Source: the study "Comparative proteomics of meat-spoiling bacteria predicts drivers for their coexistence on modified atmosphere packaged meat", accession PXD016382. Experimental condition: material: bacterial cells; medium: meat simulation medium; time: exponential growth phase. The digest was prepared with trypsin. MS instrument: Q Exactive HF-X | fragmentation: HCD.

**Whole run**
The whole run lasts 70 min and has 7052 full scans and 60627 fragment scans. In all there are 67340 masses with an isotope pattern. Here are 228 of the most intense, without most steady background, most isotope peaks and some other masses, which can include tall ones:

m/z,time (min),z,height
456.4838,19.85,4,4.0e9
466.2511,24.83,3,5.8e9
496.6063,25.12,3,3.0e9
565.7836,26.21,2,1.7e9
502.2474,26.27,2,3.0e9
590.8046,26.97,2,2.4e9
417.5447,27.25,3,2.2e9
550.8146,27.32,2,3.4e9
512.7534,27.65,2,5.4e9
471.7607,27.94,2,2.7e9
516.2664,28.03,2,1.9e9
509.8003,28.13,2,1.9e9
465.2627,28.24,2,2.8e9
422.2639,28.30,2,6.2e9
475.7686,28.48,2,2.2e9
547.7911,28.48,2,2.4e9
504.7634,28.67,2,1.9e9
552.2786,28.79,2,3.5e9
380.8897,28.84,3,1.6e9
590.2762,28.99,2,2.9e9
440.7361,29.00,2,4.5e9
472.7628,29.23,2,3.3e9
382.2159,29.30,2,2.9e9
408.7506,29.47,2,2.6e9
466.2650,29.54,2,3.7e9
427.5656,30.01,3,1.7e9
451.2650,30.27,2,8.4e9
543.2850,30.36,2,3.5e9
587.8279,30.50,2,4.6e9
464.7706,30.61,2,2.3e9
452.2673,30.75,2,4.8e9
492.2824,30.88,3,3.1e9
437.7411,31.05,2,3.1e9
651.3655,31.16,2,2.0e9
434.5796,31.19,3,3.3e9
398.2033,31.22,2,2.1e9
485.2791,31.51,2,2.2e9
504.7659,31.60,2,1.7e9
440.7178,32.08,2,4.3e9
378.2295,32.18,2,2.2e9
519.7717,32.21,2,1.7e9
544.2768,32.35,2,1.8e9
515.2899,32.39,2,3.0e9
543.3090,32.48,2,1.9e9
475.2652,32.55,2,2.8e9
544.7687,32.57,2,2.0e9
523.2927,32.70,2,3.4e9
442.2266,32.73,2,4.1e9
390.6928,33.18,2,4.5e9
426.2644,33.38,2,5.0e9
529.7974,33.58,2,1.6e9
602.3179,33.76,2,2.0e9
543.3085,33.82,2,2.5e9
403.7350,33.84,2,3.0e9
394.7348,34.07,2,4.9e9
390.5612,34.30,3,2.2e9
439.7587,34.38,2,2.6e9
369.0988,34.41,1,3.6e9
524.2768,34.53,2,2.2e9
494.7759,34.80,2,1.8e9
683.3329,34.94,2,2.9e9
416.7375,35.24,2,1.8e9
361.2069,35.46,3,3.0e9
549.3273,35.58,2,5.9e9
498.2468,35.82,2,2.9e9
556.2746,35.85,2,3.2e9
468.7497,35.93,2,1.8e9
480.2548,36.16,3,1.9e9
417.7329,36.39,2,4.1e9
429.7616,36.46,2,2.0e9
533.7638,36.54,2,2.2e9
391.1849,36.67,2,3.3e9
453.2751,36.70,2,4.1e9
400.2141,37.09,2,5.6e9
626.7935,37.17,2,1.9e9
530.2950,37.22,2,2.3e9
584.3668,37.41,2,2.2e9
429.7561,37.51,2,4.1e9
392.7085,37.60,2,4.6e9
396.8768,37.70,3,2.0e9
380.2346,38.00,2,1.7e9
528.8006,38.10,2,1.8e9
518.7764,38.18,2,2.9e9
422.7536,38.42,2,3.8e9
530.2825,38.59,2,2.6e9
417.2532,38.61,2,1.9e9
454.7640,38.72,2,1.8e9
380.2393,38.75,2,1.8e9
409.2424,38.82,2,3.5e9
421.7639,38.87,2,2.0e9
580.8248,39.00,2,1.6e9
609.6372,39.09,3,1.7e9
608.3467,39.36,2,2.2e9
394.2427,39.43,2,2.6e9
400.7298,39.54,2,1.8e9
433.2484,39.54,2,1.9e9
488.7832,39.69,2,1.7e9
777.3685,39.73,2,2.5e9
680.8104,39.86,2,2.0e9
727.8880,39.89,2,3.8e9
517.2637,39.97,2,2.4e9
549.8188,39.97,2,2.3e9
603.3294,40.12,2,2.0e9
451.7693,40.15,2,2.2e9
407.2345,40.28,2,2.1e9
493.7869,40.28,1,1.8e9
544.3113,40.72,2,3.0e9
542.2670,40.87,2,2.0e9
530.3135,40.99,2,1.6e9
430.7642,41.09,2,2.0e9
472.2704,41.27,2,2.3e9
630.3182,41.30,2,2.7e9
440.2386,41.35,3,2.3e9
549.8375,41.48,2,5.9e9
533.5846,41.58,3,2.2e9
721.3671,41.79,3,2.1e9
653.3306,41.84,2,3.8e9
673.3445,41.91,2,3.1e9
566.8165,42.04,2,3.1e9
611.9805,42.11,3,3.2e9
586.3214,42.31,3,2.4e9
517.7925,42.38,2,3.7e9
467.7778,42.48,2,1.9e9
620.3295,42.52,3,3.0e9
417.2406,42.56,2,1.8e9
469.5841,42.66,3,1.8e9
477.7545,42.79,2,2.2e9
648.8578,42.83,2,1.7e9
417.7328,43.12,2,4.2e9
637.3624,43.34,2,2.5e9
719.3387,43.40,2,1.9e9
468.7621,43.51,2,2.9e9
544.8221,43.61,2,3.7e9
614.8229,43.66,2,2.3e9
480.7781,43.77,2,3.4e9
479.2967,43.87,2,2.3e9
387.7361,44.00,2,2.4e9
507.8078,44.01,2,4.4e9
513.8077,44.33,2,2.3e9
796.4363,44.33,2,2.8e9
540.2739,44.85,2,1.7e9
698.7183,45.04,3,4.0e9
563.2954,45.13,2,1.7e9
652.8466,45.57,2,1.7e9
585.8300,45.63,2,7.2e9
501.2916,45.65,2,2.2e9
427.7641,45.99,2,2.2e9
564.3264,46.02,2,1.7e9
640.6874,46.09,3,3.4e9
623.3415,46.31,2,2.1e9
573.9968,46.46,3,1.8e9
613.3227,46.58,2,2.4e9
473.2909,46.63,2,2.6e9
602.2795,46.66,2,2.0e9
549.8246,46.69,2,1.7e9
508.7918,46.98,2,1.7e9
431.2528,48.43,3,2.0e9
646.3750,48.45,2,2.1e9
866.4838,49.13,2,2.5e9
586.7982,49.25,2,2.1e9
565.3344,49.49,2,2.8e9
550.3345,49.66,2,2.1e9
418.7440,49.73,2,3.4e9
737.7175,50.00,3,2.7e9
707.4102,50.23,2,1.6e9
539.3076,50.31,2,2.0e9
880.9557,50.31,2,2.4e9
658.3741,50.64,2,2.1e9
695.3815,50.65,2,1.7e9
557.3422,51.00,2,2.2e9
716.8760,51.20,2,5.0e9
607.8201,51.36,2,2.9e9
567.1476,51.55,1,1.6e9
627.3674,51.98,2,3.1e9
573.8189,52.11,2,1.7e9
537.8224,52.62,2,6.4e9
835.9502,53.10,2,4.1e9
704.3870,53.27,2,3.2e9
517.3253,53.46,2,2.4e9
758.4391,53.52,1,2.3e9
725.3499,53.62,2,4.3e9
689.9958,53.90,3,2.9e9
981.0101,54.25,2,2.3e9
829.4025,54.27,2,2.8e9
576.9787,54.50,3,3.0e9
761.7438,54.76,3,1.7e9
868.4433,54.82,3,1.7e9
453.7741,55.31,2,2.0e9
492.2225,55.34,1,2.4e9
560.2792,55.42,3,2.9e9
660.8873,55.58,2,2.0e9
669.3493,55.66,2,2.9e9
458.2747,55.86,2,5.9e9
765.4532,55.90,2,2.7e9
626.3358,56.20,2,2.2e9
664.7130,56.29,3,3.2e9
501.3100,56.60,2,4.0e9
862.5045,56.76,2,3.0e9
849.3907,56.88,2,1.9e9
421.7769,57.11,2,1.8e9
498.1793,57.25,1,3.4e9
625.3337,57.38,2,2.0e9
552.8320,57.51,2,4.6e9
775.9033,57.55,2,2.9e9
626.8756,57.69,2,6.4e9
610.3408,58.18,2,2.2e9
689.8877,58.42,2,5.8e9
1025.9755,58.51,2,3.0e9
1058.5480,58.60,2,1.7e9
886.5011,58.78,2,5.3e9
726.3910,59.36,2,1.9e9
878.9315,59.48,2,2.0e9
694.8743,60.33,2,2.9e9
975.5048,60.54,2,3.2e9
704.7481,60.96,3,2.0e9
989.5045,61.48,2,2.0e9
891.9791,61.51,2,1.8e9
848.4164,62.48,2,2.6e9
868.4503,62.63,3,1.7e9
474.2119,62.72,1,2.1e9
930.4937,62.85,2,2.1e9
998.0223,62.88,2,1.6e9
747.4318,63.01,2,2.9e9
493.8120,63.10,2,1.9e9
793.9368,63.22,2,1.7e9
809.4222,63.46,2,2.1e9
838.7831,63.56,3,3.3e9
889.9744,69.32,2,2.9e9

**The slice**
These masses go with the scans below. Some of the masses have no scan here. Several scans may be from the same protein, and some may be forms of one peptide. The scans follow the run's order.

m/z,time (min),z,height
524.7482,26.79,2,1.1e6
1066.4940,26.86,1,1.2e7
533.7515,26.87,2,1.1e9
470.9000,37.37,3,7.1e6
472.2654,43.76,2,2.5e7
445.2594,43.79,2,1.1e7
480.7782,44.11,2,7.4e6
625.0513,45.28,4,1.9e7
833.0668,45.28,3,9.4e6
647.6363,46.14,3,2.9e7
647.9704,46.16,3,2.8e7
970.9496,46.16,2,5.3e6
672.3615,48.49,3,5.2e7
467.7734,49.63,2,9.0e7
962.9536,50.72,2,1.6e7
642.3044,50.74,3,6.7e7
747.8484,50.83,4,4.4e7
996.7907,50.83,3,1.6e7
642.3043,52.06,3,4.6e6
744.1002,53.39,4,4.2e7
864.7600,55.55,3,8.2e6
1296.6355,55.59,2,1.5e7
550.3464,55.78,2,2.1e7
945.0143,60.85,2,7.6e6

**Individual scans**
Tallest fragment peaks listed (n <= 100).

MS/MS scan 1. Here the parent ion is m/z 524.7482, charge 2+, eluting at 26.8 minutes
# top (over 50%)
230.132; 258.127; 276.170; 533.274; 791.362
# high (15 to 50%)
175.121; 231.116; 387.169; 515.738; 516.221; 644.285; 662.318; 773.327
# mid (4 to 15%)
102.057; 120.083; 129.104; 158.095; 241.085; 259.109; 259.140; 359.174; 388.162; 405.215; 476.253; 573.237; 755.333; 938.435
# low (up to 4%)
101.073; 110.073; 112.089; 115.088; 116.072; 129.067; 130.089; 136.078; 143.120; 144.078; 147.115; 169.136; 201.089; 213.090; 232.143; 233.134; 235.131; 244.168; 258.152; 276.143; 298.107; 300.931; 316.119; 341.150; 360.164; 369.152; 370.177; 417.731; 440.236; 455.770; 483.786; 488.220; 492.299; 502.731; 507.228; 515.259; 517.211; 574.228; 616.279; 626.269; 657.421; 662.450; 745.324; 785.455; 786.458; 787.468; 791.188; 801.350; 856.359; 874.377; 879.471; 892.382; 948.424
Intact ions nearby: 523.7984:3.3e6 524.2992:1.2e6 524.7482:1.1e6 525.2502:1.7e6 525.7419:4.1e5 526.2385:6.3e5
What each peak is: nothing assigned
Rank 1: no peptide assigned

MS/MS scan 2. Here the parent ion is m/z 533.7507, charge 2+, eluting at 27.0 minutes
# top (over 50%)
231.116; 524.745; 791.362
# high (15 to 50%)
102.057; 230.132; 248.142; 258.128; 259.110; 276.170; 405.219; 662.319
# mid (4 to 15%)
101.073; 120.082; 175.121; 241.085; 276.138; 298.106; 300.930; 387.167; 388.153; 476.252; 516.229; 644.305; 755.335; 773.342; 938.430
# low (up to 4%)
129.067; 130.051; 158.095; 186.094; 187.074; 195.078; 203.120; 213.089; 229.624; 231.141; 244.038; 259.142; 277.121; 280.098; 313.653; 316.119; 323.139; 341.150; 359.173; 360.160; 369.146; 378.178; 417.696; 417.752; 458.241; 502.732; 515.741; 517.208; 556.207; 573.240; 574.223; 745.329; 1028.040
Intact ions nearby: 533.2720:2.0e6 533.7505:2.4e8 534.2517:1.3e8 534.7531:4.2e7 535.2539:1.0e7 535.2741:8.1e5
What each peak is:
precursor-H2O^2 524.745
y7 791.362
y6 662.319
y2 276.170
imm. E 102.057
a2 248.142
b2-NH3 259.110
b2-H2O 258.128
y4 476.252
imm. F 120.082
y6-H2O 644.305
y1 175.121
b3-NH3 388.153
b3-H2O 387.167
y8 938.430
b2 276.138
internal-EEG-H2O 298.106
a1 101.073
internal-EEG 316.119
b5-NH3 574.223
internal-GA 129.067
y1-NH3 158.095
internal-FE 277.121
y2-NH3 259.142
b5-H2O 573.240
internal-EG 187.074
y4-H2O 458.241
y4-H2O^2 229.624
Rank 1: QFEEGAETR (secure)
Source protein: Trigger factor (tig, A0AB35FYB7)

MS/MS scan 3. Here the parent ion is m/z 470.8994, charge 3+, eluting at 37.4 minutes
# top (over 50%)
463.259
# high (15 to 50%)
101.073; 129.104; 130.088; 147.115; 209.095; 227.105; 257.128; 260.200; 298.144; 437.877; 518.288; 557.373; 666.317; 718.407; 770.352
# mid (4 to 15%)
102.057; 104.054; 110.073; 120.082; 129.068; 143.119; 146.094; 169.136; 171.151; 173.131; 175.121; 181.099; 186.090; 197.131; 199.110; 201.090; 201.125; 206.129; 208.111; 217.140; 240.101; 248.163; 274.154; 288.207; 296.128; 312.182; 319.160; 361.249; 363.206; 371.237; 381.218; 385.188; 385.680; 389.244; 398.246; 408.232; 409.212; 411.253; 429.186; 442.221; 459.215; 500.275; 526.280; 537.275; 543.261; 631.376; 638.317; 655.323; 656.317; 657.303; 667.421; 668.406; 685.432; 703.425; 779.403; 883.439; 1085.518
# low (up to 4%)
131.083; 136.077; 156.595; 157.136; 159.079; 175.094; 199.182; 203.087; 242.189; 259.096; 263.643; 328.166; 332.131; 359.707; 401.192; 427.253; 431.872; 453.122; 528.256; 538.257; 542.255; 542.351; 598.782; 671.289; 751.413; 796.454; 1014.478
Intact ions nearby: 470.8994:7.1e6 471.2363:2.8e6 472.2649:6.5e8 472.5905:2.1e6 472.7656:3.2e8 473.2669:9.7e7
What each peak is:
y6 770.352
y11^3 437.877
y3 411.253
y1 175.121
y2 312.182
y4 526.280
y7 883.439
y5 655.323
y5-H2O^2 319.160
b2 197.131
imm. E 102.057
a2 169.136
y9^2 543.261
y11^2 656.317
y9 1085.518
y3^2 206.129
y7^2 442.221
imm. H 110.073
imm. M 104.054
y6^2 385.680
y8 1014.478
y10-H2O^2 598.782
y4^2 263.643
y5^2 328.166
y2^2 156.595
b5 528.256
Rank 1: VPEAMIDEDVHR (secure)
Source protein: Trigger factor (tig, A0AB35FYB7)

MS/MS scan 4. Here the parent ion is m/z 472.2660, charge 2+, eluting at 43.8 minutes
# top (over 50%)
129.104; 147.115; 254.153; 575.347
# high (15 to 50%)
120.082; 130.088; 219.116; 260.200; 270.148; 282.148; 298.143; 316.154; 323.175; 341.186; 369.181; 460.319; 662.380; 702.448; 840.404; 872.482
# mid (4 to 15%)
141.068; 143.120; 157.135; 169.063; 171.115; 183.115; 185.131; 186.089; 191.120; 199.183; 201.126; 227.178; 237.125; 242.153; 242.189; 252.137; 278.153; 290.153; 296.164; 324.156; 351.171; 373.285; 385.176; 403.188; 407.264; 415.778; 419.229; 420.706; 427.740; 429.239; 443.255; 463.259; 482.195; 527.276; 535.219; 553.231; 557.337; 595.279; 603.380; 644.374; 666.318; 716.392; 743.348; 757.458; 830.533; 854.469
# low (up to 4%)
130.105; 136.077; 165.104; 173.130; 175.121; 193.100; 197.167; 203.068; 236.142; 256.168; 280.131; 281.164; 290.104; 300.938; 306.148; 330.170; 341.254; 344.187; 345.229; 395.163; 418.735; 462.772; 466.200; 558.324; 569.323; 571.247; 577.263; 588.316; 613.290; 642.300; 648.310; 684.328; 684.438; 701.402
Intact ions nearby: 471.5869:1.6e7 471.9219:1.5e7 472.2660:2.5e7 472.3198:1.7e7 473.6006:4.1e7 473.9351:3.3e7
What each peak is:
y5 575.347
y1-H2O 129.104
a3 254.153
y1 147.115
a4 341.186
y2 260.200
y1-NH3 130.088
internal-N(-17.03)LS 298.143
y6 662.380
y4 460.319
y8 872.482
internal-LSD 316.154
b4 369.181
b3 282.148
y2-H2O 242.189
b4-H2O 351.171
y3 373.285
internal-LL-CO 199.183
precursor-H2O^2 463.259
y8-H2O^2 427.740
internal-LS 201.126
y5-H2O 557.337
a2 141.068
b6-H2O 553.231
y8-H2O 854.469
y6-H2O 644.374
internal-DSLL 429.239
b7-H2O 666.318
internal-LL 227.178
internal-LSDS 403.188
internal-LS-H2O 183.115
y7-H2O 757.458
b2 169.063
b5-H2O 466.200
internal-LS-CO 173.130
internal-SD 203.068
y5-NH3 558.324
internal-SDS 290.104
y1-H2O iso1 130.105
b6 571.247
internal-N(-17.03)LS-H2O 280.131
b7 684.328
Rank 1: AN(-17.03)LSDSLLK (favoured)
Source protein: Trigger factor (tig, A0AB35FYB7), if the peptide is right

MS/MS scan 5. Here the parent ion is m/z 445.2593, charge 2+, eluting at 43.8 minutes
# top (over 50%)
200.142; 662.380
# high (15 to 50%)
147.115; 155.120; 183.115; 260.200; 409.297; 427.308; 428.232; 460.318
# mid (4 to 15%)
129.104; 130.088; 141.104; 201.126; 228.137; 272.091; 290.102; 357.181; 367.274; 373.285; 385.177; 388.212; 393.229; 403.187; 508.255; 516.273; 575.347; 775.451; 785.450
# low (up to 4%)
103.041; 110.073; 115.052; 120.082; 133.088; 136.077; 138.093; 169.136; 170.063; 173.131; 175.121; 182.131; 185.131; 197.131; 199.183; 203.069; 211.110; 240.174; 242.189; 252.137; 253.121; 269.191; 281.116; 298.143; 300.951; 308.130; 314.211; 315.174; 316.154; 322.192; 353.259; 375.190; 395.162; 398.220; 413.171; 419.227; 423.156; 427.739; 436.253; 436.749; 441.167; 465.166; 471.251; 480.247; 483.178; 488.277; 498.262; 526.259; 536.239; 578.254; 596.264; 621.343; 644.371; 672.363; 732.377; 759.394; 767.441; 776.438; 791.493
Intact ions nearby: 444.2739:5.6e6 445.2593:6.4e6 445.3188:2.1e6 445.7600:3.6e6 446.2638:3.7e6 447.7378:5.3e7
What each peak is:
a2 200.142
y6 662.380
y2 260.200
y1 147.115
internal-LS-H2O 183.115
y4 460.318
y1-H2O 129.104
internal-LSDS 403.187
b2 228.137
y1-NH3 130.088
y5 575.347
internal-SDS 290.102
internal-LS 201.126
internal-SDS-H2O 272.091
y3 373.285
y6-H2O 644.371
b2-NH3 211.110
internal-LSD 316.154
b3-NH3 298.143
y2-H2O 242.189
b4-NH3 413.171
internal-LS-CO 173.131
internal-SD 203.069
precursor-H2O^2 436.253
precursor-NH3^2 436.749
internal-SLL 314.211
b3 315.174
Rank 1: NLSDSLLK (secure)
Source protein: Trigger factor (tig, A0AB35FYB7)

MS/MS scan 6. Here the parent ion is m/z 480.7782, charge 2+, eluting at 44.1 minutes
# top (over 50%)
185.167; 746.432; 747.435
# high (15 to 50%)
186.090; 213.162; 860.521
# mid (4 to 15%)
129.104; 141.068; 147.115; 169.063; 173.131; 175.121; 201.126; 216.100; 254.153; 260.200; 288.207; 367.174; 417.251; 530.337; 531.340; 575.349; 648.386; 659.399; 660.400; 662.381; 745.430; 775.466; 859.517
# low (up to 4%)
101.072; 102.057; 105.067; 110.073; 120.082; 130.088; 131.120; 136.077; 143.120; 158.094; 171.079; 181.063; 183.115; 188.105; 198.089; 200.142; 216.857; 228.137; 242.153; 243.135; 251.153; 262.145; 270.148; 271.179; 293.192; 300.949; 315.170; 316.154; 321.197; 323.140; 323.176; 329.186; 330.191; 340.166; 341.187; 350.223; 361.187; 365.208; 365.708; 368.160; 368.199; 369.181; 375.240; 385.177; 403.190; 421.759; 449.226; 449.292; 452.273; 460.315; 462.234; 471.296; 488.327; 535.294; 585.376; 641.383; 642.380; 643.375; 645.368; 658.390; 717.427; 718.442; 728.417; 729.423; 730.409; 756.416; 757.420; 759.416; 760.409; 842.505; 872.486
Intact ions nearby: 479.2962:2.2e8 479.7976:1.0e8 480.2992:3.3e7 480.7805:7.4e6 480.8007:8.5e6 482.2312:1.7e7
Relative to scan 5, the neutral mass is about 71.04 Da heavier. Recurring here: scan 5's y1, y2, y4, y5 and y6.
What each peak is:
b2 186.090
y6 662.381
y7 775.466
y1 147.115
y5 575.349
y1-H2O 129.104
b2-NH3 169.063
y2 260.200
y4 460.315
a2 158.094
y1-NH3 130.088
b4-H2O 368.199
a3 271.179
b4-NH3 369.181
y8-NH3 872.486
Rank 1: ANLSDSLLK (probable)
Source protein: Trigger factor (tig, A0AB35FYB7)

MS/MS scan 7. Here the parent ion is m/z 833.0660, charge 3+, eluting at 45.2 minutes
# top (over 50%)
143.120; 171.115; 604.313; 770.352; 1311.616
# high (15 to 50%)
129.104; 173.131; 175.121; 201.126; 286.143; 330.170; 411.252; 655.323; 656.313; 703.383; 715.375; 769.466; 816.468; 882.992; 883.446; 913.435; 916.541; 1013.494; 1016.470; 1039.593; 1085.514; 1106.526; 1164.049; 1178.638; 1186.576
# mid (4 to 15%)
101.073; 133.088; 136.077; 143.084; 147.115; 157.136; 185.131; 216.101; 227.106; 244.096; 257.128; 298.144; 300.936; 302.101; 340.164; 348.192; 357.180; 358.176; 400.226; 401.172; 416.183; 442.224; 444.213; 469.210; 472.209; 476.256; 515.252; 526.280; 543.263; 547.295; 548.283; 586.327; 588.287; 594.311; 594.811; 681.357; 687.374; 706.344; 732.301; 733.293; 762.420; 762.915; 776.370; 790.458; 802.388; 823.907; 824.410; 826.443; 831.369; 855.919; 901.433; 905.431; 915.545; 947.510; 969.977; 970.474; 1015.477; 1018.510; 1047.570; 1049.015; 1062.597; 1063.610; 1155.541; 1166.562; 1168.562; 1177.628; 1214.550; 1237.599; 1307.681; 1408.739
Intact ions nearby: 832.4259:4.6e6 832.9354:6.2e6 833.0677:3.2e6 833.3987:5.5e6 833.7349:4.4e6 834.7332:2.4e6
Against scan 3, this peptide measures about 1086.50 Da heavier. Shared peaks include that scan's y4, y5, y6, y7, y7^2, y9, y9^2 and y11^2.
What each peak is:
a2 143.120
y11 1311.616
y6 770.352
b2 171.115
y18^2 1013.494
y11^2 656.313
y7 883.446
y21^2 1164.049
b3 286.143
y5 655.323
y1 175.121
y16^2 913.435
y9 1085.514
y3 411.252
y20^2 1106.526
b12 1186.576
b5 472.209
y15^2 855.919
internal-PEA 298.144
y19^2 1049.015
y17^2 iso1 970.474
internal-DN(+0.98)A 302.101
a5 444.213
internal-DGDK 416.183
y4 526.280
b4 401.172
b12-H2O 1168.562
internal-GDKV 400.226
y17^2 969.977
y7^2 442.224
y9^2 543.263
Rank 1: AVDN(+0.98)ASIDGDKVPEAMIDEDVHR (secure)
Source protein: Trigger factor (tig, A0AB35FYB7)

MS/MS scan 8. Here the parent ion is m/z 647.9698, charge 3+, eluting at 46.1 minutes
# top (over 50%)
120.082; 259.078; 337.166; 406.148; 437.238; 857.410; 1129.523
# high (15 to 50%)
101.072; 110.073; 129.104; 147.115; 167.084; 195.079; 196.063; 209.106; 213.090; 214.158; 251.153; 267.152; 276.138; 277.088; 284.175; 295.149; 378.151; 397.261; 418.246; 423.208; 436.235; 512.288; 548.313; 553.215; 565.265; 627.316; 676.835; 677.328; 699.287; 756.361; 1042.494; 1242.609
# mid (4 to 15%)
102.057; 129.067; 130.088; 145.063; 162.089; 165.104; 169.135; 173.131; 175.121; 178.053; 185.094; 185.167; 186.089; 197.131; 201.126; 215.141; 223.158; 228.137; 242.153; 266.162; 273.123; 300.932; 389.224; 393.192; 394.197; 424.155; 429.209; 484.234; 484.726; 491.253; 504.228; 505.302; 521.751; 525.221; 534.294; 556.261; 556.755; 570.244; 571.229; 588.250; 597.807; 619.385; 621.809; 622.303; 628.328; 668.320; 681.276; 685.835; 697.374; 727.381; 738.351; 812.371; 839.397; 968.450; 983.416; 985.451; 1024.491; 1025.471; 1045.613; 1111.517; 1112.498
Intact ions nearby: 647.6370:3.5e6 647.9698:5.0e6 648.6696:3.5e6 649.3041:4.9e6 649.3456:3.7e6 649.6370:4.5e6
What each peak is:
b2-H2O 259.078
imm. F 120.082
b3-H2O 406.148
y7 857.410
y10 1129.523
internal-FQ 276.138
imm. Q 101.072
y2 284.175
y9 1042.494
b2 277.088
internal-FFQ 423.208
y6 756.361
imm. H 110.073
y1 147.115
internal-FF-CO 267.152
y5 627.316
b5 699.287
b4-H2O 553.215
internal-QI-CO 214.158
y12-NH3^2 677.328
internal-LH 251.153
y3 397.261
b2-CH4SO 213.090
y12-H2O^2 676.835
y4 512.288
y10^2 565.265
y11 1242.609
internal-FF 295.149
y1-H2O 129.104
internal-GQ 186.089
b3 424.155
y2-H2O 266.162
y8-NH3^2 484.726
internal-SGQ 273.123
internal-IS 201.126
y1-NH3 130.088
a1 102.057
internal-SG 145.063
b4 571.229
y11^2 621.809
y8-H2O^2 484.234
y8-NH3 968.450
y10-NH3 1112.498
y7-H2O 839.397
y10-H2O 1111.517
internal-LH-CO 223.158
y10-NH3^2 556.755
y10-H2O^2 556.261
y6-H2O 738.351
y9^2 521.751
b6 812.371
y7^2 429.209
b5-H2O 681.276
internal-IS-CO 173.131
internal-QI 242.153
internal-M(+15.99)FFQ 570.244
y12^2 685.835
y9-NH3 1025.471
internal-FQI 389.224
Rank 1: EM(+15.99)FFQISGQTEDDLHK with an M+1 precursor (secure)
Source protein: Trigger factor (tig, A0AB35FYB7)

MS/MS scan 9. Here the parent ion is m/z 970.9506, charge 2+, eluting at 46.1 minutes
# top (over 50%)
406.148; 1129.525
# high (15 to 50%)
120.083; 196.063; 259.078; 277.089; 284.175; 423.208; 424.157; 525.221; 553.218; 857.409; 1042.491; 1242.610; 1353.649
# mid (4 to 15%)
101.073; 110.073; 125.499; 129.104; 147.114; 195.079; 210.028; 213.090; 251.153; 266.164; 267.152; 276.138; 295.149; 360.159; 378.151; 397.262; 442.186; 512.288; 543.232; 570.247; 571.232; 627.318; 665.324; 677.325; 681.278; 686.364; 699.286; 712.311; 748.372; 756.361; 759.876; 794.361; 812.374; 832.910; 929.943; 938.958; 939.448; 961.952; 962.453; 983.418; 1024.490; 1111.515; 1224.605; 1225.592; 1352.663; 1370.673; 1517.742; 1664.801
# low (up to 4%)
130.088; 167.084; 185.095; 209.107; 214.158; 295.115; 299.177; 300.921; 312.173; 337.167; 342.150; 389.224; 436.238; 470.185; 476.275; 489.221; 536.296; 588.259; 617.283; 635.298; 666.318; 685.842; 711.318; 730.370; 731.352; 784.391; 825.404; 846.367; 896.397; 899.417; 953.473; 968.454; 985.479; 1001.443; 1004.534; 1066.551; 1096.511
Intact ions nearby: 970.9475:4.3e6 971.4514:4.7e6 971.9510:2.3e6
What each peak is:
y10 1129.525
b3-H2O 406.148
b2 277.089
y11 1242.610
b2-H2O 259.078
y9 1042.491
b3 424.157
b4-H2O 553.218
imm. F 120.083
internal-FFQ 423.208
y2 284.175
y7 857.409
y12-NH3 1353.649
y12 1370.673
internal-FQ 276.138
y4 512.288
b5 699.286
y13 1517.742
y3 397.262
b5-H2O 681.278
y10-H2O 1111.515
y2-NH3 267.152
b2-CH4SO 213.090
y5 627.318
precursor-H2O^2 iso1 962.453
b4 571.232
b6-H2O 794.361
y6 756.361
y2-H2O 266.164
b3-CH4SO 360.159
y1 147.114
internal-FF 295.149
imm. H 110.073
a4 543.232
internal-M(+15.99)FFQ 570.247
b6 812.374
b6-CH4SO 748.372
y14^2 832.910
precursor-H2O^2 961.952
imm. Q 101.073
y11-H2O 1224.605
y14 1664.801
y11-NH3 1225.592
y12-NH3^2 677.325
y9-H2O 1024.490
y12-H2O 1352.663
internal-LH 251.153
y1-H2O 129.104
internal-M(+15.99)FF 442.186
y8 985.479
internal-M(+15.99)F 295.115
y1-NH3 130.088
internal-FFQI 536.296
internal-FQI 389.224
y12^2 685.842
Rank 1: EM(+15.99)FFQISGQTEDDLHK (secure)
Source protein: Trigger factor (tig, A0AB35FYB7)

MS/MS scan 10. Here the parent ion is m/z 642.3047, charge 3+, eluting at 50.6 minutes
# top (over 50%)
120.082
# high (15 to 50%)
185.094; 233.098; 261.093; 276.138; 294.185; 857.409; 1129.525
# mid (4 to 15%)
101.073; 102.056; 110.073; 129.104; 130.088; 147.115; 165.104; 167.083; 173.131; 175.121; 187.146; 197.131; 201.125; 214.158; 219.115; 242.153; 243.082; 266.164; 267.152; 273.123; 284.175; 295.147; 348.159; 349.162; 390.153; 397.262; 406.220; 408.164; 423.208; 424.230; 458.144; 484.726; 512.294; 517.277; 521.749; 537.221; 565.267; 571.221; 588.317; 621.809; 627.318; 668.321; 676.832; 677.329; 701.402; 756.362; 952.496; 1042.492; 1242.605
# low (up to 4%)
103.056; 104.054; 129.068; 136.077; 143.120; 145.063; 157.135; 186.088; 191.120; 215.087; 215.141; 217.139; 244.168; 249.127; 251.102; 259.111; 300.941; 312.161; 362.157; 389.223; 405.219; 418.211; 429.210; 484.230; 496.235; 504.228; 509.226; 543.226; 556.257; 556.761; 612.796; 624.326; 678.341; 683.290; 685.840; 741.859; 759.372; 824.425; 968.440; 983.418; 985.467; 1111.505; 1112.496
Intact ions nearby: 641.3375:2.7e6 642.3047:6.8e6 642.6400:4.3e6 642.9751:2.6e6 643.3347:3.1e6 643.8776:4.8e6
Relative to scan 9, the neutral mass is about 15.99 Da lighter. Shared peaks include that scan's y5, y6, y7, y8, y9, y10, y11 and y12^2. Shifted by that mass: scan 9's b2 to 261.093, b3 to 408.164, b5 to 683.290.
What each peak is:
imm. F 120.082
a2 233.098
internal-FQ 276.138
y10 1129.525
y7 857.409
b2 261.093
internal-FF-CO 267.152
b3-H2O 390.153
imm. Q 101.073
internal-FFQ 423.208
y1 147.115
y12-NH3^2 677.329
y10^2 565.267
y9 1042.492
y12-H2O^2 676.832
y2 284.175
y6 756.362
internal-QI-CO 214.158
y1-H2O 129.104
y5 627.318
y11 1242.605
y11^2 621.809
internal-IS 201.125
imm. H 110.073
internal-FF 295.147
y3 397.262
y8-NH3^2 484.726
b4-H2O 537.221
internal-IS-CO 173.131
b2-H2O 243.082
a1 102.056
y9^2 521.749
y1-NH3 130.088
internal-SGQ 273.123
y4 512.294
internal-QI 242.153
b3 408.164
y2-H2O 266.164
y10-NH3 1112.496
y13^2 759.372
internal-GQ 186.088
y10-H2O^2 iso1 556.761
y10-H2O^2 556.257
internal-SG 145.063
y10-H2O 1111.505
y8-H2O^2 484.230
internal-FQI 389.223
y7^2 429.210
y8-NH3 968.440
y12^2 685.840
y8 985.467
imm. M 104.054
b5 683.290
Rank 1: EMFFQISGQTEDDLHK (secure)
Source protein: Trigger factor (tig, A0AB35FYB7)

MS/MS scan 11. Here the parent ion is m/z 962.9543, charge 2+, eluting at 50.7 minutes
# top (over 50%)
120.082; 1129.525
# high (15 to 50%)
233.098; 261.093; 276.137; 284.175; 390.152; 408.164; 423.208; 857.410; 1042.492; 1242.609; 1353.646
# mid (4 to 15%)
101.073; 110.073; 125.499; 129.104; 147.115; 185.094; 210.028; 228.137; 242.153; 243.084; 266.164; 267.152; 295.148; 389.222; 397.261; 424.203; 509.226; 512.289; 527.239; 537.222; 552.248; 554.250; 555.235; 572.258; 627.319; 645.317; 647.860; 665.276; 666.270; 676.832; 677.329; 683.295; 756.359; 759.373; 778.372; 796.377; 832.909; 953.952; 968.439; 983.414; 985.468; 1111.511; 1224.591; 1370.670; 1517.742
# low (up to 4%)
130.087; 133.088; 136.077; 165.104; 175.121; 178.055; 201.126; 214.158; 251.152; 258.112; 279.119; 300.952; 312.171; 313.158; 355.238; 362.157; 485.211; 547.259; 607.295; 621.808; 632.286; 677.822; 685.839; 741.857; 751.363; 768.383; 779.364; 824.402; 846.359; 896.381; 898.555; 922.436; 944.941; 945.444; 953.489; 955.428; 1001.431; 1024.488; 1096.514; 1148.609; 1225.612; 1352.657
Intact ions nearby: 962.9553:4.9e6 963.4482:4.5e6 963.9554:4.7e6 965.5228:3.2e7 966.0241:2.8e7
The same neutral mass as scan 10, in a different charge state and at about the same time. Recurring here: scan 10's y7, y8, y9, y10, y11, y11^2, y12^2 and y13^2.
What each peak is:
y10 1129.525
imm. F 120.082
y11 1242.609
b2 261.093
b3 408.164
y9 1042.492
b3-H2O 390.152
internal-FQ 276.137
internal-FFQ 423.208
y2 284.175
y7 857.410
y12-NH3 1353.646
a2 233.098
y12 1370.670
b4-H2O 537.222
b5 683.295
b4 555.235
y2-NH3 267.152
y13 1517.742
y4 512.289
y1 147.115
y10-H2O 1111.511
y3 397.261
b6 796.377
internal-FF 295.148
y13^2 759.373
imm. Q 101.073
internal-QI 242.153
y5 627.319
y14^2 832.909
a4 527.239
precursor-H2O^2 953.952
y6 756.359
y11-H2O 1224.591
b6-H2O 778.372
internal-MFFQ 554.250
y12-NH3^2 677.329
y12-H2O^2 676.832
y2-H2O 266.164
internal-FQI 389.222
y8-NH3 968.439
imm. H 110.073
y1-H2O 129.104
b2-H2O 243.084
y8 985.468
b5-NH3 666.270
y9-H2O 1024.488
internal-QI-CO 214.158
internal-LH 251.152
y12-H2O 1352.657
y1-NH3 130.087
a6 768.383
internal-IS 201.126
y14-NH3^2 824.402
y12^2 685.839
y11^2 621.808
internal-MF 279.119
Rank 1: EMFFQISGQTEDDLHK (secure)
Source protein: Trigger factor (tig, A0AB35FYB7)

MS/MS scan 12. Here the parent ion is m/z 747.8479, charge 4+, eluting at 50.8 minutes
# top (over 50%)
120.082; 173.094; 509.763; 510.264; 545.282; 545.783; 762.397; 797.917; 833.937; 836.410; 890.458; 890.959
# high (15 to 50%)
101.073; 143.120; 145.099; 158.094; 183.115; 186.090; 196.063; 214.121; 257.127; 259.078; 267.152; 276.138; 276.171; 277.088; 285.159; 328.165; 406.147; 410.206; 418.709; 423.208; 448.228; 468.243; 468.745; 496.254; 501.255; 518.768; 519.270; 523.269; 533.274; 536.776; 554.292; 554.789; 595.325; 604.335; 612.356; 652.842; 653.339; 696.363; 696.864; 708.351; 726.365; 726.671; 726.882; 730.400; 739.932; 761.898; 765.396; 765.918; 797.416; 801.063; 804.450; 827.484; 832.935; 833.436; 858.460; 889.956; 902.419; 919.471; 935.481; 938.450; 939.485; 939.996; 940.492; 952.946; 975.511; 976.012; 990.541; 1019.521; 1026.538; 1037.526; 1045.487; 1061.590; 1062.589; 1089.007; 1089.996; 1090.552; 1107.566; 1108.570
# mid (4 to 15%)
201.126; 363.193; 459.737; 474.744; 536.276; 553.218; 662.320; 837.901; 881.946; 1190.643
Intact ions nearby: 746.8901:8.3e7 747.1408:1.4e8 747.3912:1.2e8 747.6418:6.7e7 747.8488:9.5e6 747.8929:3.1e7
What each peak is:
imm. F 120.082
b2-H2O 259.078
b3-H2O 406.147
y16^2 952.946
imm. Q 101.073
y19^2 1089.007
b2 277.088
y18^2 1045.487
y2 276.171
y1-NH3 158.094
y5 533.274
y15^2 902.419
y6 662.320
b4-H2O 553.218
y14^2 837.901
Rank 1: EM(+15.99)FFQISGQTEDDLHKQFEEGAETR (probable)
Source protein: Trigger factor (tig, A0AB35FYB7)

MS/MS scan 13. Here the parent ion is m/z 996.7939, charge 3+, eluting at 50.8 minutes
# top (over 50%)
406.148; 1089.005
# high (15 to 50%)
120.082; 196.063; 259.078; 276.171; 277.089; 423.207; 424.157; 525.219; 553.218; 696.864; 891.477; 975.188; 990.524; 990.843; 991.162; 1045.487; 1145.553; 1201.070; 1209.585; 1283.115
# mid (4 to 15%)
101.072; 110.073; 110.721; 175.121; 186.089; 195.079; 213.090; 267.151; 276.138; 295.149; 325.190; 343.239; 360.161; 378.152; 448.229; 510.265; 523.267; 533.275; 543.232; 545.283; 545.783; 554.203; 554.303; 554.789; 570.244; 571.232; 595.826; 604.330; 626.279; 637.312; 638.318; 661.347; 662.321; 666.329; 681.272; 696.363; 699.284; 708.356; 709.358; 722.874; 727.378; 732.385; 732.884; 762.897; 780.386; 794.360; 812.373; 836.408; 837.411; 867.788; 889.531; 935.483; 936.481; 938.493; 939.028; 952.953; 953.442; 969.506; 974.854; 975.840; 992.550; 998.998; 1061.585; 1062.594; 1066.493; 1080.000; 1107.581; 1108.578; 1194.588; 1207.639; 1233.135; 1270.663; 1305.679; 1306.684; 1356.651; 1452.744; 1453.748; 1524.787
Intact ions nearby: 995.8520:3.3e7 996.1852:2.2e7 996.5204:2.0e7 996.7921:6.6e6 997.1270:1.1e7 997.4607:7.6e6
Same neutral mass as scan 12, in a different charge state and at about the same time. Recurring here: that scan's b2, y2, y5, y6, y16^2, y18^2 and y19^2.
What each peak is:
y19^2 1089.005
b3-H2O 406.148
y20^2 1145.553
b2 277.089
b2-H2O 259.078
y18^2 1045.487
y21-NH3^2 1201.070
imm. F 120.082
b4-H2O 553.218
b3 424.157
y21^2 1209.585
y2 276.171
internal-FFQ 423.207
y22^2 1283.115
y16^2 952.953
y9 1066.493
y23^2 1356.651
b2-CH4SO 213.090
b16-NH3^2 953.442
y5 533.275
internal-FQ 276.138
b5-H2O 681.272
internal-FF-CO 267.151
y6 662.321
imm. Q 101.072
y10 1194.588
b4 571.232
y19-H2O^2 1080.000
y12^2 722.874
b6-H2O 794.360
b5 699.284
internal-M(+15.99)FFQ 570.244
internal-FF 295.149
y11^2 666.329
y13^2 780.386
b6 812.373
a4 543.232
b3-CH4SO 360.161
internal-GQ 186.089
imm. H 110.073
y1 175.121
Rank 1: EM(+15.99)FFQISGQTEDDLHKQFEEGAETR (secure)
Source protein: Trigger factor (tig, A0AB35FYB7)
Looks chimeric with: ATGGVHNAQVTAVNAAAFDQAVSSLRPM(+15.99)GK, charge 3, m/z 995.52; its peaks: y4 448.229, b6 523.267, y5 604.330, b7 637.312, b8 708.356, b9 836.408, b10 935.483, y10 1061.585

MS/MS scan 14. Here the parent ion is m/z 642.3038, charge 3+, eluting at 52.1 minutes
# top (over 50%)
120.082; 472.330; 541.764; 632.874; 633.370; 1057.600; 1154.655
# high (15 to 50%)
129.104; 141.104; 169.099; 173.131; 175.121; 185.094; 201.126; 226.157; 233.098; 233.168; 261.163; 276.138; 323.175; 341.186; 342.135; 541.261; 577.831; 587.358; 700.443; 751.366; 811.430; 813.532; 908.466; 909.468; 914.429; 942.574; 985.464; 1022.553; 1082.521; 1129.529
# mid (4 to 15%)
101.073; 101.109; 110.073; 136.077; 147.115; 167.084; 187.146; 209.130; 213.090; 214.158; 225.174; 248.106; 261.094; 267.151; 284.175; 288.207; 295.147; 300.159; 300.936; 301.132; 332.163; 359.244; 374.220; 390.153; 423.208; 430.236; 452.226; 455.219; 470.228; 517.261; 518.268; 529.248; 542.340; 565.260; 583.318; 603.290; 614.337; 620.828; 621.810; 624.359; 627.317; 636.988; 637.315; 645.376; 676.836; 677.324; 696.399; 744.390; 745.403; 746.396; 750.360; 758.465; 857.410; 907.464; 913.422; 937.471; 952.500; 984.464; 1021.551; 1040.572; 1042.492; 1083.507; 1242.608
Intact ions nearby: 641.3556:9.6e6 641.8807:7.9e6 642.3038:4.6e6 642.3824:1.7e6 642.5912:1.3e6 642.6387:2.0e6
The same precursor as scan 10. Shared peaks include scan 10's y5, y7, y8, y9, y10, y10^2, y11 and y11^2.
What each peak is:
imm. F 120.082
y1-H2O 129.104
a2 233.098
y10 1129.529
y8 985.464
y7 857.410
imm. K 101.109
imm. Q 101.073
y2-NH3 267.151
y13-H2O^2 750.360
b2 261.094
y9 1042.492
y1 147.115
b3-H2O 390.153
y12-NH3^2 677.324
y11^2 621.810
y10^2 565.260
imm. H 110.073
y11 1242.608
y12-H2O^2 676.836
y5 627.317
y2 284.175
Rank 1: EMFFQISGQTEDDLHK (probable)
Source protein: Trigger factor (tig, A0AB35FYB7)
Looks chimeric with: KPDELIDLALR, charge 2, m/z 641.89; its peaks: y1 175.121, b2 226.157, y2 288.207, b3 341.186, y3 359.244, b4 470.228, y4 472.330, b5 583.318, y5 587.358, b6 696.399, y6 700.443, b7 811.430, y7 813.532, y8 942.574, y9 1057.600, y10 1154.655

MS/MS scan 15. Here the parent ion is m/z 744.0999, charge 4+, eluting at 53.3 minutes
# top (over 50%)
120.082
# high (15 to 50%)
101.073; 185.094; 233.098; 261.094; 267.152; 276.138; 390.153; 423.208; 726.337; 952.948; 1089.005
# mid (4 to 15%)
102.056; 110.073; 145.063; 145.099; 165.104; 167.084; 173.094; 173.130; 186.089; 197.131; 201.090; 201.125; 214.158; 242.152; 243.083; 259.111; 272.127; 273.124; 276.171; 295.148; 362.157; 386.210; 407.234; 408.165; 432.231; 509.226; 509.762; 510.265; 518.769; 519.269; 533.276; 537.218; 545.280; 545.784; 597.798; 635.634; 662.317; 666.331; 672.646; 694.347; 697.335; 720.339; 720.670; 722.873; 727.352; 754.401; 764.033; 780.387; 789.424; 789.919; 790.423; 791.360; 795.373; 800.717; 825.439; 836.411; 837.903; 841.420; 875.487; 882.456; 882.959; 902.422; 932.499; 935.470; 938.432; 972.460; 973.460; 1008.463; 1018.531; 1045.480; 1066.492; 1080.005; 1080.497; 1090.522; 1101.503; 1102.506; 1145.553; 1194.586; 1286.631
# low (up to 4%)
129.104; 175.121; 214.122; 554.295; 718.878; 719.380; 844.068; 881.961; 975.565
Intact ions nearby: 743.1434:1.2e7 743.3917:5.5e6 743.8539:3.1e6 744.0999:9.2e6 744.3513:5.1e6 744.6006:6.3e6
What each peak is:
imm. F 120.082
y19^2 1089.005
internal-FQ 276.138
a2 233.098
b2 261.094
y16^2 952.948
b3-H2O 390.153
internal-FF-CO 267.152
y19^3 726.337
imm. Q 101.073
internal-FFQ 423.208
y2 276.171
y18^2 1045.480
y15^2 902.422
internal-AE 201.090
y5 533.276
internal-AE-CO 173.094
y20^2 1145.553
internal-QI-CO 214.158
y14^2 837.903
b3 408.165
y11^2 666.331
y8 938.432
y9 1066.492
y6 662.317
internal-FF 295.148
internal-GQ 186.089
y12^2 722.873
internal-SGQ 273.124
y20^3 764.033
b4-H2O 537.218
y19-NH3^2 1080.497
y13^2 780.387
internal-IS 201.125
y7 791.360
y10^2 597.798
y18^3 697.335
internal-QI 242.152
a1 102.056
y10 1194.586
y17-NH3^2 1008.463
internal-QISG 386.210
internal-IS-CO 173.130
y19-H2O^2 1080.005
imm. H 110.073
internal-SG 145.063
b2-H2O 243.083
y16^3 635.634
y1 175.121
Rank 1: EMFFQISGQTEDDLHKQFEEGAETR with an M+1 precursor (secure)
Source protein: Trigger factor (tig, A0AB35FYB7)

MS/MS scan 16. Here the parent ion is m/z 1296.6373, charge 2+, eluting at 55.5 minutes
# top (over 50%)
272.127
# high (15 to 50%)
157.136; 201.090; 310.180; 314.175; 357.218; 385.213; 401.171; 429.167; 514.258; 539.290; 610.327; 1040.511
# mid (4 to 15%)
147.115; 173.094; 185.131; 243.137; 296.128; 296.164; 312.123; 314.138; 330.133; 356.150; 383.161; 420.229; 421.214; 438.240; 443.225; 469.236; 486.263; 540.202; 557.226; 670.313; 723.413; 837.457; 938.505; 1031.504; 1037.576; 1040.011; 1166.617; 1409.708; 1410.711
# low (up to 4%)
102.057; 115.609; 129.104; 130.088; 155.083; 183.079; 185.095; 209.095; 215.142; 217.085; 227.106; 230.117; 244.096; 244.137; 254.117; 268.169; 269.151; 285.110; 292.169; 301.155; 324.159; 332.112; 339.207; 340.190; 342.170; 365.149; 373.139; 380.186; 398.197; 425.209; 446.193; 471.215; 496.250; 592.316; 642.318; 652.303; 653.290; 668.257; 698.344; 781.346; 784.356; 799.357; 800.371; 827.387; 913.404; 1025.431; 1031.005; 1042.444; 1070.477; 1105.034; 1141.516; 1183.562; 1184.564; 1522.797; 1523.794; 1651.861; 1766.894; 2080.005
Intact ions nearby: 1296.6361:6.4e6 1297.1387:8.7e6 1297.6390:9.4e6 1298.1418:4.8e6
What each peak is:
b3 272.127
b2 201.090
b4 385.213
a4 357.218
y4 539.290
y2 310.180
y5 610.327
b5 514.258
internal-PSED 429.167
internal-EAI 314.175
internal-AI-CO 157.136
internal-AI 185.131
y8 938.505
y18^2 1040.011
y3 438.240
internal-PSEDQ 557.226
y12 iso1 1410.711
a5 486.263
internal-IE 243.137
y12 1409.708
internal-PSEDQI 670.313
y7 837.457
y6 723.413
a2 173.094
internal-EPS 314.138
y1 147.115
internal-EPS-H2O 296.128
y9 1037.576
y18-NH3^2 1031.504
y3-NH3 421.214
y10 1166.617
y3-H2O 420.229
internal-EAI-H2O 296.164
internal-IEP 340.190
y1-H2O 129.104
y13 iso1 1523.794
internal-SE 217.085
b5-H2O 496.250
b2-H2O 183.079
internal-PS 185.095
internal-SED 332.112
internal-TQ 230.117
imm. E 102.057
y1-NH3 130.088
internal-DQ 244.096
y2-H2O 292.169
y13 1522.797
internal-EP 227.106
b10 1070.477
b8 827.387
b11 iso1 1184.564
b11 1183.562
b3-H2O 254.117
y5-H2O 592.316
internal-EDQ 373.139
internal-IE-CO 215.142
y18-H2O^2 1031.005
b7 698.344
internal-ATQ 301.155
internal-EP-H2O 209.095
Rank 1: AEAIEPSEDQINEEVTNLATQYK (secure)
Source protein: Trigger factor (tig, A0AB35FYB7)

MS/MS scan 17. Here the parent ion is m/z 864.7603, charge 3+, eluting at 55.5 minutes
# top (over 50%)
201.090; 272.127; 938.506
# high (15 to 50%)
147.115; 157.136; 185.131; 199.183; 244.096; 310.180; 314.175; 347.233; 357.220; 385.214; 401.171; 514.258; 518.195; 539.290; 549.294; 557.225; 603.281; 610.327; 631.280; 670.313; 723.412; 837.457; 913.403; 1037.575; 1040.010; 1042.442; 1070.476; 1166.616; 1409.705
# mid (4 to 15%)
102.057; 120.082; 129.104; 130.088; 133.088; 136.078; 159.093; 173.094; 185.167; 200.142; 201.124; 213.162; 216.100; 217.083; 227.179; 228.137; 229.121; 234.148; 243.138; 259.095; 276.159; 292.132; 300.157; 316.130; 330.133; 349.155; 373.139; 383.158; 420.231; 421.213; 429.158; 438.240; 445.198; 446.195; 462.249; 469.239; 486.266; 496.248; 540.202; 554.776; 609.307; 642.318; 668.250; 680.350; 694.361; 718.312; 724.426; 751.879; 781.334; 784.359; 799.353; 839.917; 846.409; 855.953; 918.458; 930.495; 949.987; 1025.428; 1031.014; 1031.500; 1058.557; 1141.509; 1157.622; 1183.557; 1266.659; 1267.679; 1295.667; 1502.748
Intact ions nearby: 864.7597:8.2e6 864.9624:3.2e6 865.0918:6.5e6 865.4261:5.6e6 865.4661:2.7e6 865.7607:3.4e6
Same neutral mass as scan 16, in a different charge state and at about the same time. Recurring here: scan 16's y5, y6, y7, y8, y9, y10, y12 and y18^2.
What each peak is:
b3 272.127
y8 938.506
b2 201.090
y5 610.327
y4 539.290
b5 514.258
b4 385.214
y2 310.180
y9 1037.575
y7 837.457
a4 357.220
y1 147.115
y18^2 1040.010
y12 1409.705
internal-PSEDQ 557.225
y10 1166.616
y6 723.412
internal-PSEDQI 670.313
internal-EAI 314.175
internal-DQ 244.096
internal-AI 185.131
internal-AI-CO 157.136
b10 1070.476
internal-VT 201.124
a2 173.094
a5 486.266
y3 438.240
y18-NH3^2 1031.500
internal-EDQ 373.139
y1-H2O 129.104
internal-TN 216.100
y11 1295.667
y1-NH3 130.088
imm. E 102.057
internal-IN 228.137
internal-EV 229.121
b11 1183.557
internal-IE 243.138
internal-QY 292.132
y3-NH3 421.213
imm. Y 136.078
internal-IN-CO 200.142
b5-H2O 496.248
y3-H2O 420.231
y18-H2O^2 1031.014
internal-EE 259.095
internal-SE 217.083
Rank 1: AEAIEPSEDQINEEVTNLATQYK (secure)
Source protein: Trigger factor (tig, A0AB35FYB7)
Looks chimeric with: LIDTEVQHLAFWEK, charge 2, m/z 864.96; its peaks: b2 227.179, y2 276.159, y4 609.307, y5 680.350, y7 930.495, y8 1058.557, y9 1157.622, b11 1267.679, y12 1502.748

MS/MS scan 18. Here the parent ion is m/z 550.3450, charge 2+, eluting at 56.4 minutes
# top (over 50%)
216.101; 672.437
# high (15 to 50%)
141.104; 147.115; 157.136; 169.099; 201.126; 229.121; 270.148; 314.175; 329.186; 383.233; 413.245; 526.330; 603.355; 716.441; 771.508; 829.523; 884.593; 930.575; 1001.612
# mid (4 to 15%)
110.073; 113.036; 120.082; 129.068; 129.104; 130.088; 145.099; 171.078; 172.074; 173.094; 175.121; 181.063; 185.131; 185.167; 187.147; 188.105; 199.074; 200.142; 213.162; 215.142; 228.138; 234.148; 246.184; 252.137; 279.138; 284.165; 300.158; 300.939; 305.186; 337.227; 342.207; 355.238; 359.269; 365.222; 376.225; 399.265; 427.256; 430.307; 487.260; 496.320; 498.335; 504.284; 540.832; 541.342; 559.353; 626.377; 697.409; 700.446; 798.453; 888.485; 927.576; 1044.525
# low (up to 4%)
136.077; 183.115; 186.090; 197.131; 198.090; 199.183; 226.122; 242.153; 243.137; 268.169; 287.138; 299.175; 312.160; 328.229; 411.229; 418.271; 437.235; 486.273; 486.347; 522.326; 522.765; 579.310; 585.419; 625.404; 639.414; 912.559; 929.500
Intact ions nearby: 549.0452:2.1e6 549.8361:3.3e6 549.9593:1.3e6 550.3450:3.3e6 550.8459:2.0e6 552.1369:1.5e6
What each peak is:
b2 216.101
y6 672.437
y7 771.508
b3 329.186
y8 884.593
y1 147.115
internal-LEA 314.175
internal-VLEA 413.245
y5 559.353
y2 246.184
b5 541.342
y4 430.307
y1-H2O 129.104
b2-NH3 199.074
y1-NH3 130.088
internal-VLE 342.207
a2 188.105
y3 359.269
b2-H2O 198.090
b3-NH3 312.160
b4-NH3 411.229
Rank 1: TNLVLEAIVK (secure)
Source protein: Trigger factor (tig, A0AB35FYB7)

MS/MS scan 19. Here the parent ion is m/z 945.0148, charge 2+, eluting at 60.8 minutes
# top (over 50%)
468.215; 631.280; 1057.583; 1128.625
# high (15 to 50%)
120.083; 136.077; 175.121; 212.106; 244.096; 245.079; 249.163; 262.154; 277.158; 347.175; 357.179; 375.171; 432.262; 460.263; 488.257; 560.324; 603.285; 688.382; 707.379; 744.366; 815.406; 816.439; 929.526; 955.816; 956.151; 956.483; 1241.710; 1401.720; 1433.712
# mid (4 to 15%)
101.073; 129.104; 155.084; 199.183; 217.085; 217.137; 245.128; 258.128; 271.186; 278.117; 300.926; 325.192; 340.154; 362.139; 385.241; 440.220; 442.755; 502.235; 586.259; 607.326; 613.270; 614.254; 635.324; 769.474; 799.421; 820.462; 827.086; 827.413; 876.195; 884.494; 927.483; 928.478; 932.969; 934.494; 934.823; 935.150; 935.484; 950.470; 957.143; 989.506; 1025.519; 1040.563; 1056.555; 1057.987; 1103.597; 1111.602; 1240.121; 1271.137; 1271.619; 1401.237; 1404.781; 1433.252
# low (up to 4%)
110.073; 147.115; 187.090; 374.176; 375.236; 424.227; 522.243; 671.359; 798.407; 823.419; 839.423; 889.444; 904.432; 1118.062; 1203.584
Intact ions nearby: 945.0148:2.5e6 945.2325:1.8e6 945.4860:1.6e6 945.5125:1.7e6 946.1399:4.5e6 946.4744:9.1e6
What each peak is:
b5-NH3 631.280
b4-NH3 468.215
y10 1128.625
y9 1057.583
internal-YL-CO 249.163
y7 816.439
y8 929.526
internal-YL 277.158
y2 262.154
b6-NH3 744.366
y11 1241.710
internal-DQ 244.096
imm. Y 136.077
y4 432.262
y6 688.382
b7-NH3 815.406
y5 560.324
b3 357.179
y1 175.121
b3-NH3 340.154
b9-NH3 1056.555
y10-NH3 1111.602
y9-NH3 1040.563
y2-NH3 245.128
y12 1404.781
y7-NH3 799.421
a1 101.073
y3 375.236
y6-NH3 671.359
Rank 1: QIDQYLAQLQQQGISR (probable)
Source protein: Trigger factor (tig, A0AB35FYB7)

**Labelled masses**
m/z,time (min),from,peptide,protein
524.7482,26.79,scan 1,no label,-
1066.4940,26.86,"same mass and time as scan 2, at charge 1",QFEEGAETR,tig
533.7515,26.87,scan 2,QFEEGAETR,tig
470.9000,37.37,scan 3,VPEAMIDEDVHR,tig
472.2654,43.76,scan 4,AN(-17.03)LSDSLLK (uncertain),"tig, if the peptide is right"
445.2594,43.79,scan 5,NLSDSLLK,tig
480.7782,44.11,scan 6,ANLSDSLLK,tig
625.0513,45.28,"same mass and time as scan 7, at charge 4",AVDN(+0.98)ASIDGDKVPEAMIDEDVHR,tig
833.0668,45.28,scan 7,AVDN(+0.98)ASIDGDKVPEAMIDEDVHR,tig
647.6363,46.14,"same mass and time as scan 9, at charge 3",EM(+15.99)FFQISGQTEDDLHK,tig
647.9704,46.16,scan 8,EM(+15.99)FFQISGQTEDDLHK with an M+1 precursor,tig
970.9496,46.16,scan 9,EM(+15.99)FFQISGQTEDDLHK,tig
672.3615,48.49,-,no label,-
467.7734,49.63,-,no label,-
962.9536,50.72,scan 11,EMFFQISGQTEDDLHK,tig
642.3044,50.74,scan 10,EMFFQISGQTEDDLHK,tig
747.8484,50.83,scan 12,EM(+15.99)FFQISGQTEDDLHKQFEEGAETR,tig
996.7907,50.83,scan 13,EM(+15.99)FFQISGQTEDDLHKQFEEGAETR,tig
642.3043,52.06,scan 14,EMFFQISGQTEDDLHK,tig
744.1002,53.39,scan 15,EMFFQISGQTEDDLHKQFEEGAETR with an M+1 precursor,tig
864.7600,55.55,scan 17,AEAIEPSEDQINEEVTNLATQYK,tig
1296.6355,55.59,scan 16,AEAIEPSEDQINEEVTNLATQYK,tig
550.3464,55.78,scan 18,TNLVLEAIVK,tig
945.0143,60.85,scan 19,QIDQYLAQLQQQGISR,tig

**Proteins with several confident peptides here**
- Scans 2, 3, 5, 6, 7, 8, 9, 10, 11, 12, 13, 14, 15, 16, 17, 18 and 19: 10 peptides of Trigger factor (tig, A0AB35FYB7). These scans cover residues 298-361, 364-396 and 404-412 of its 431 residues. Scan 4 may belong here too.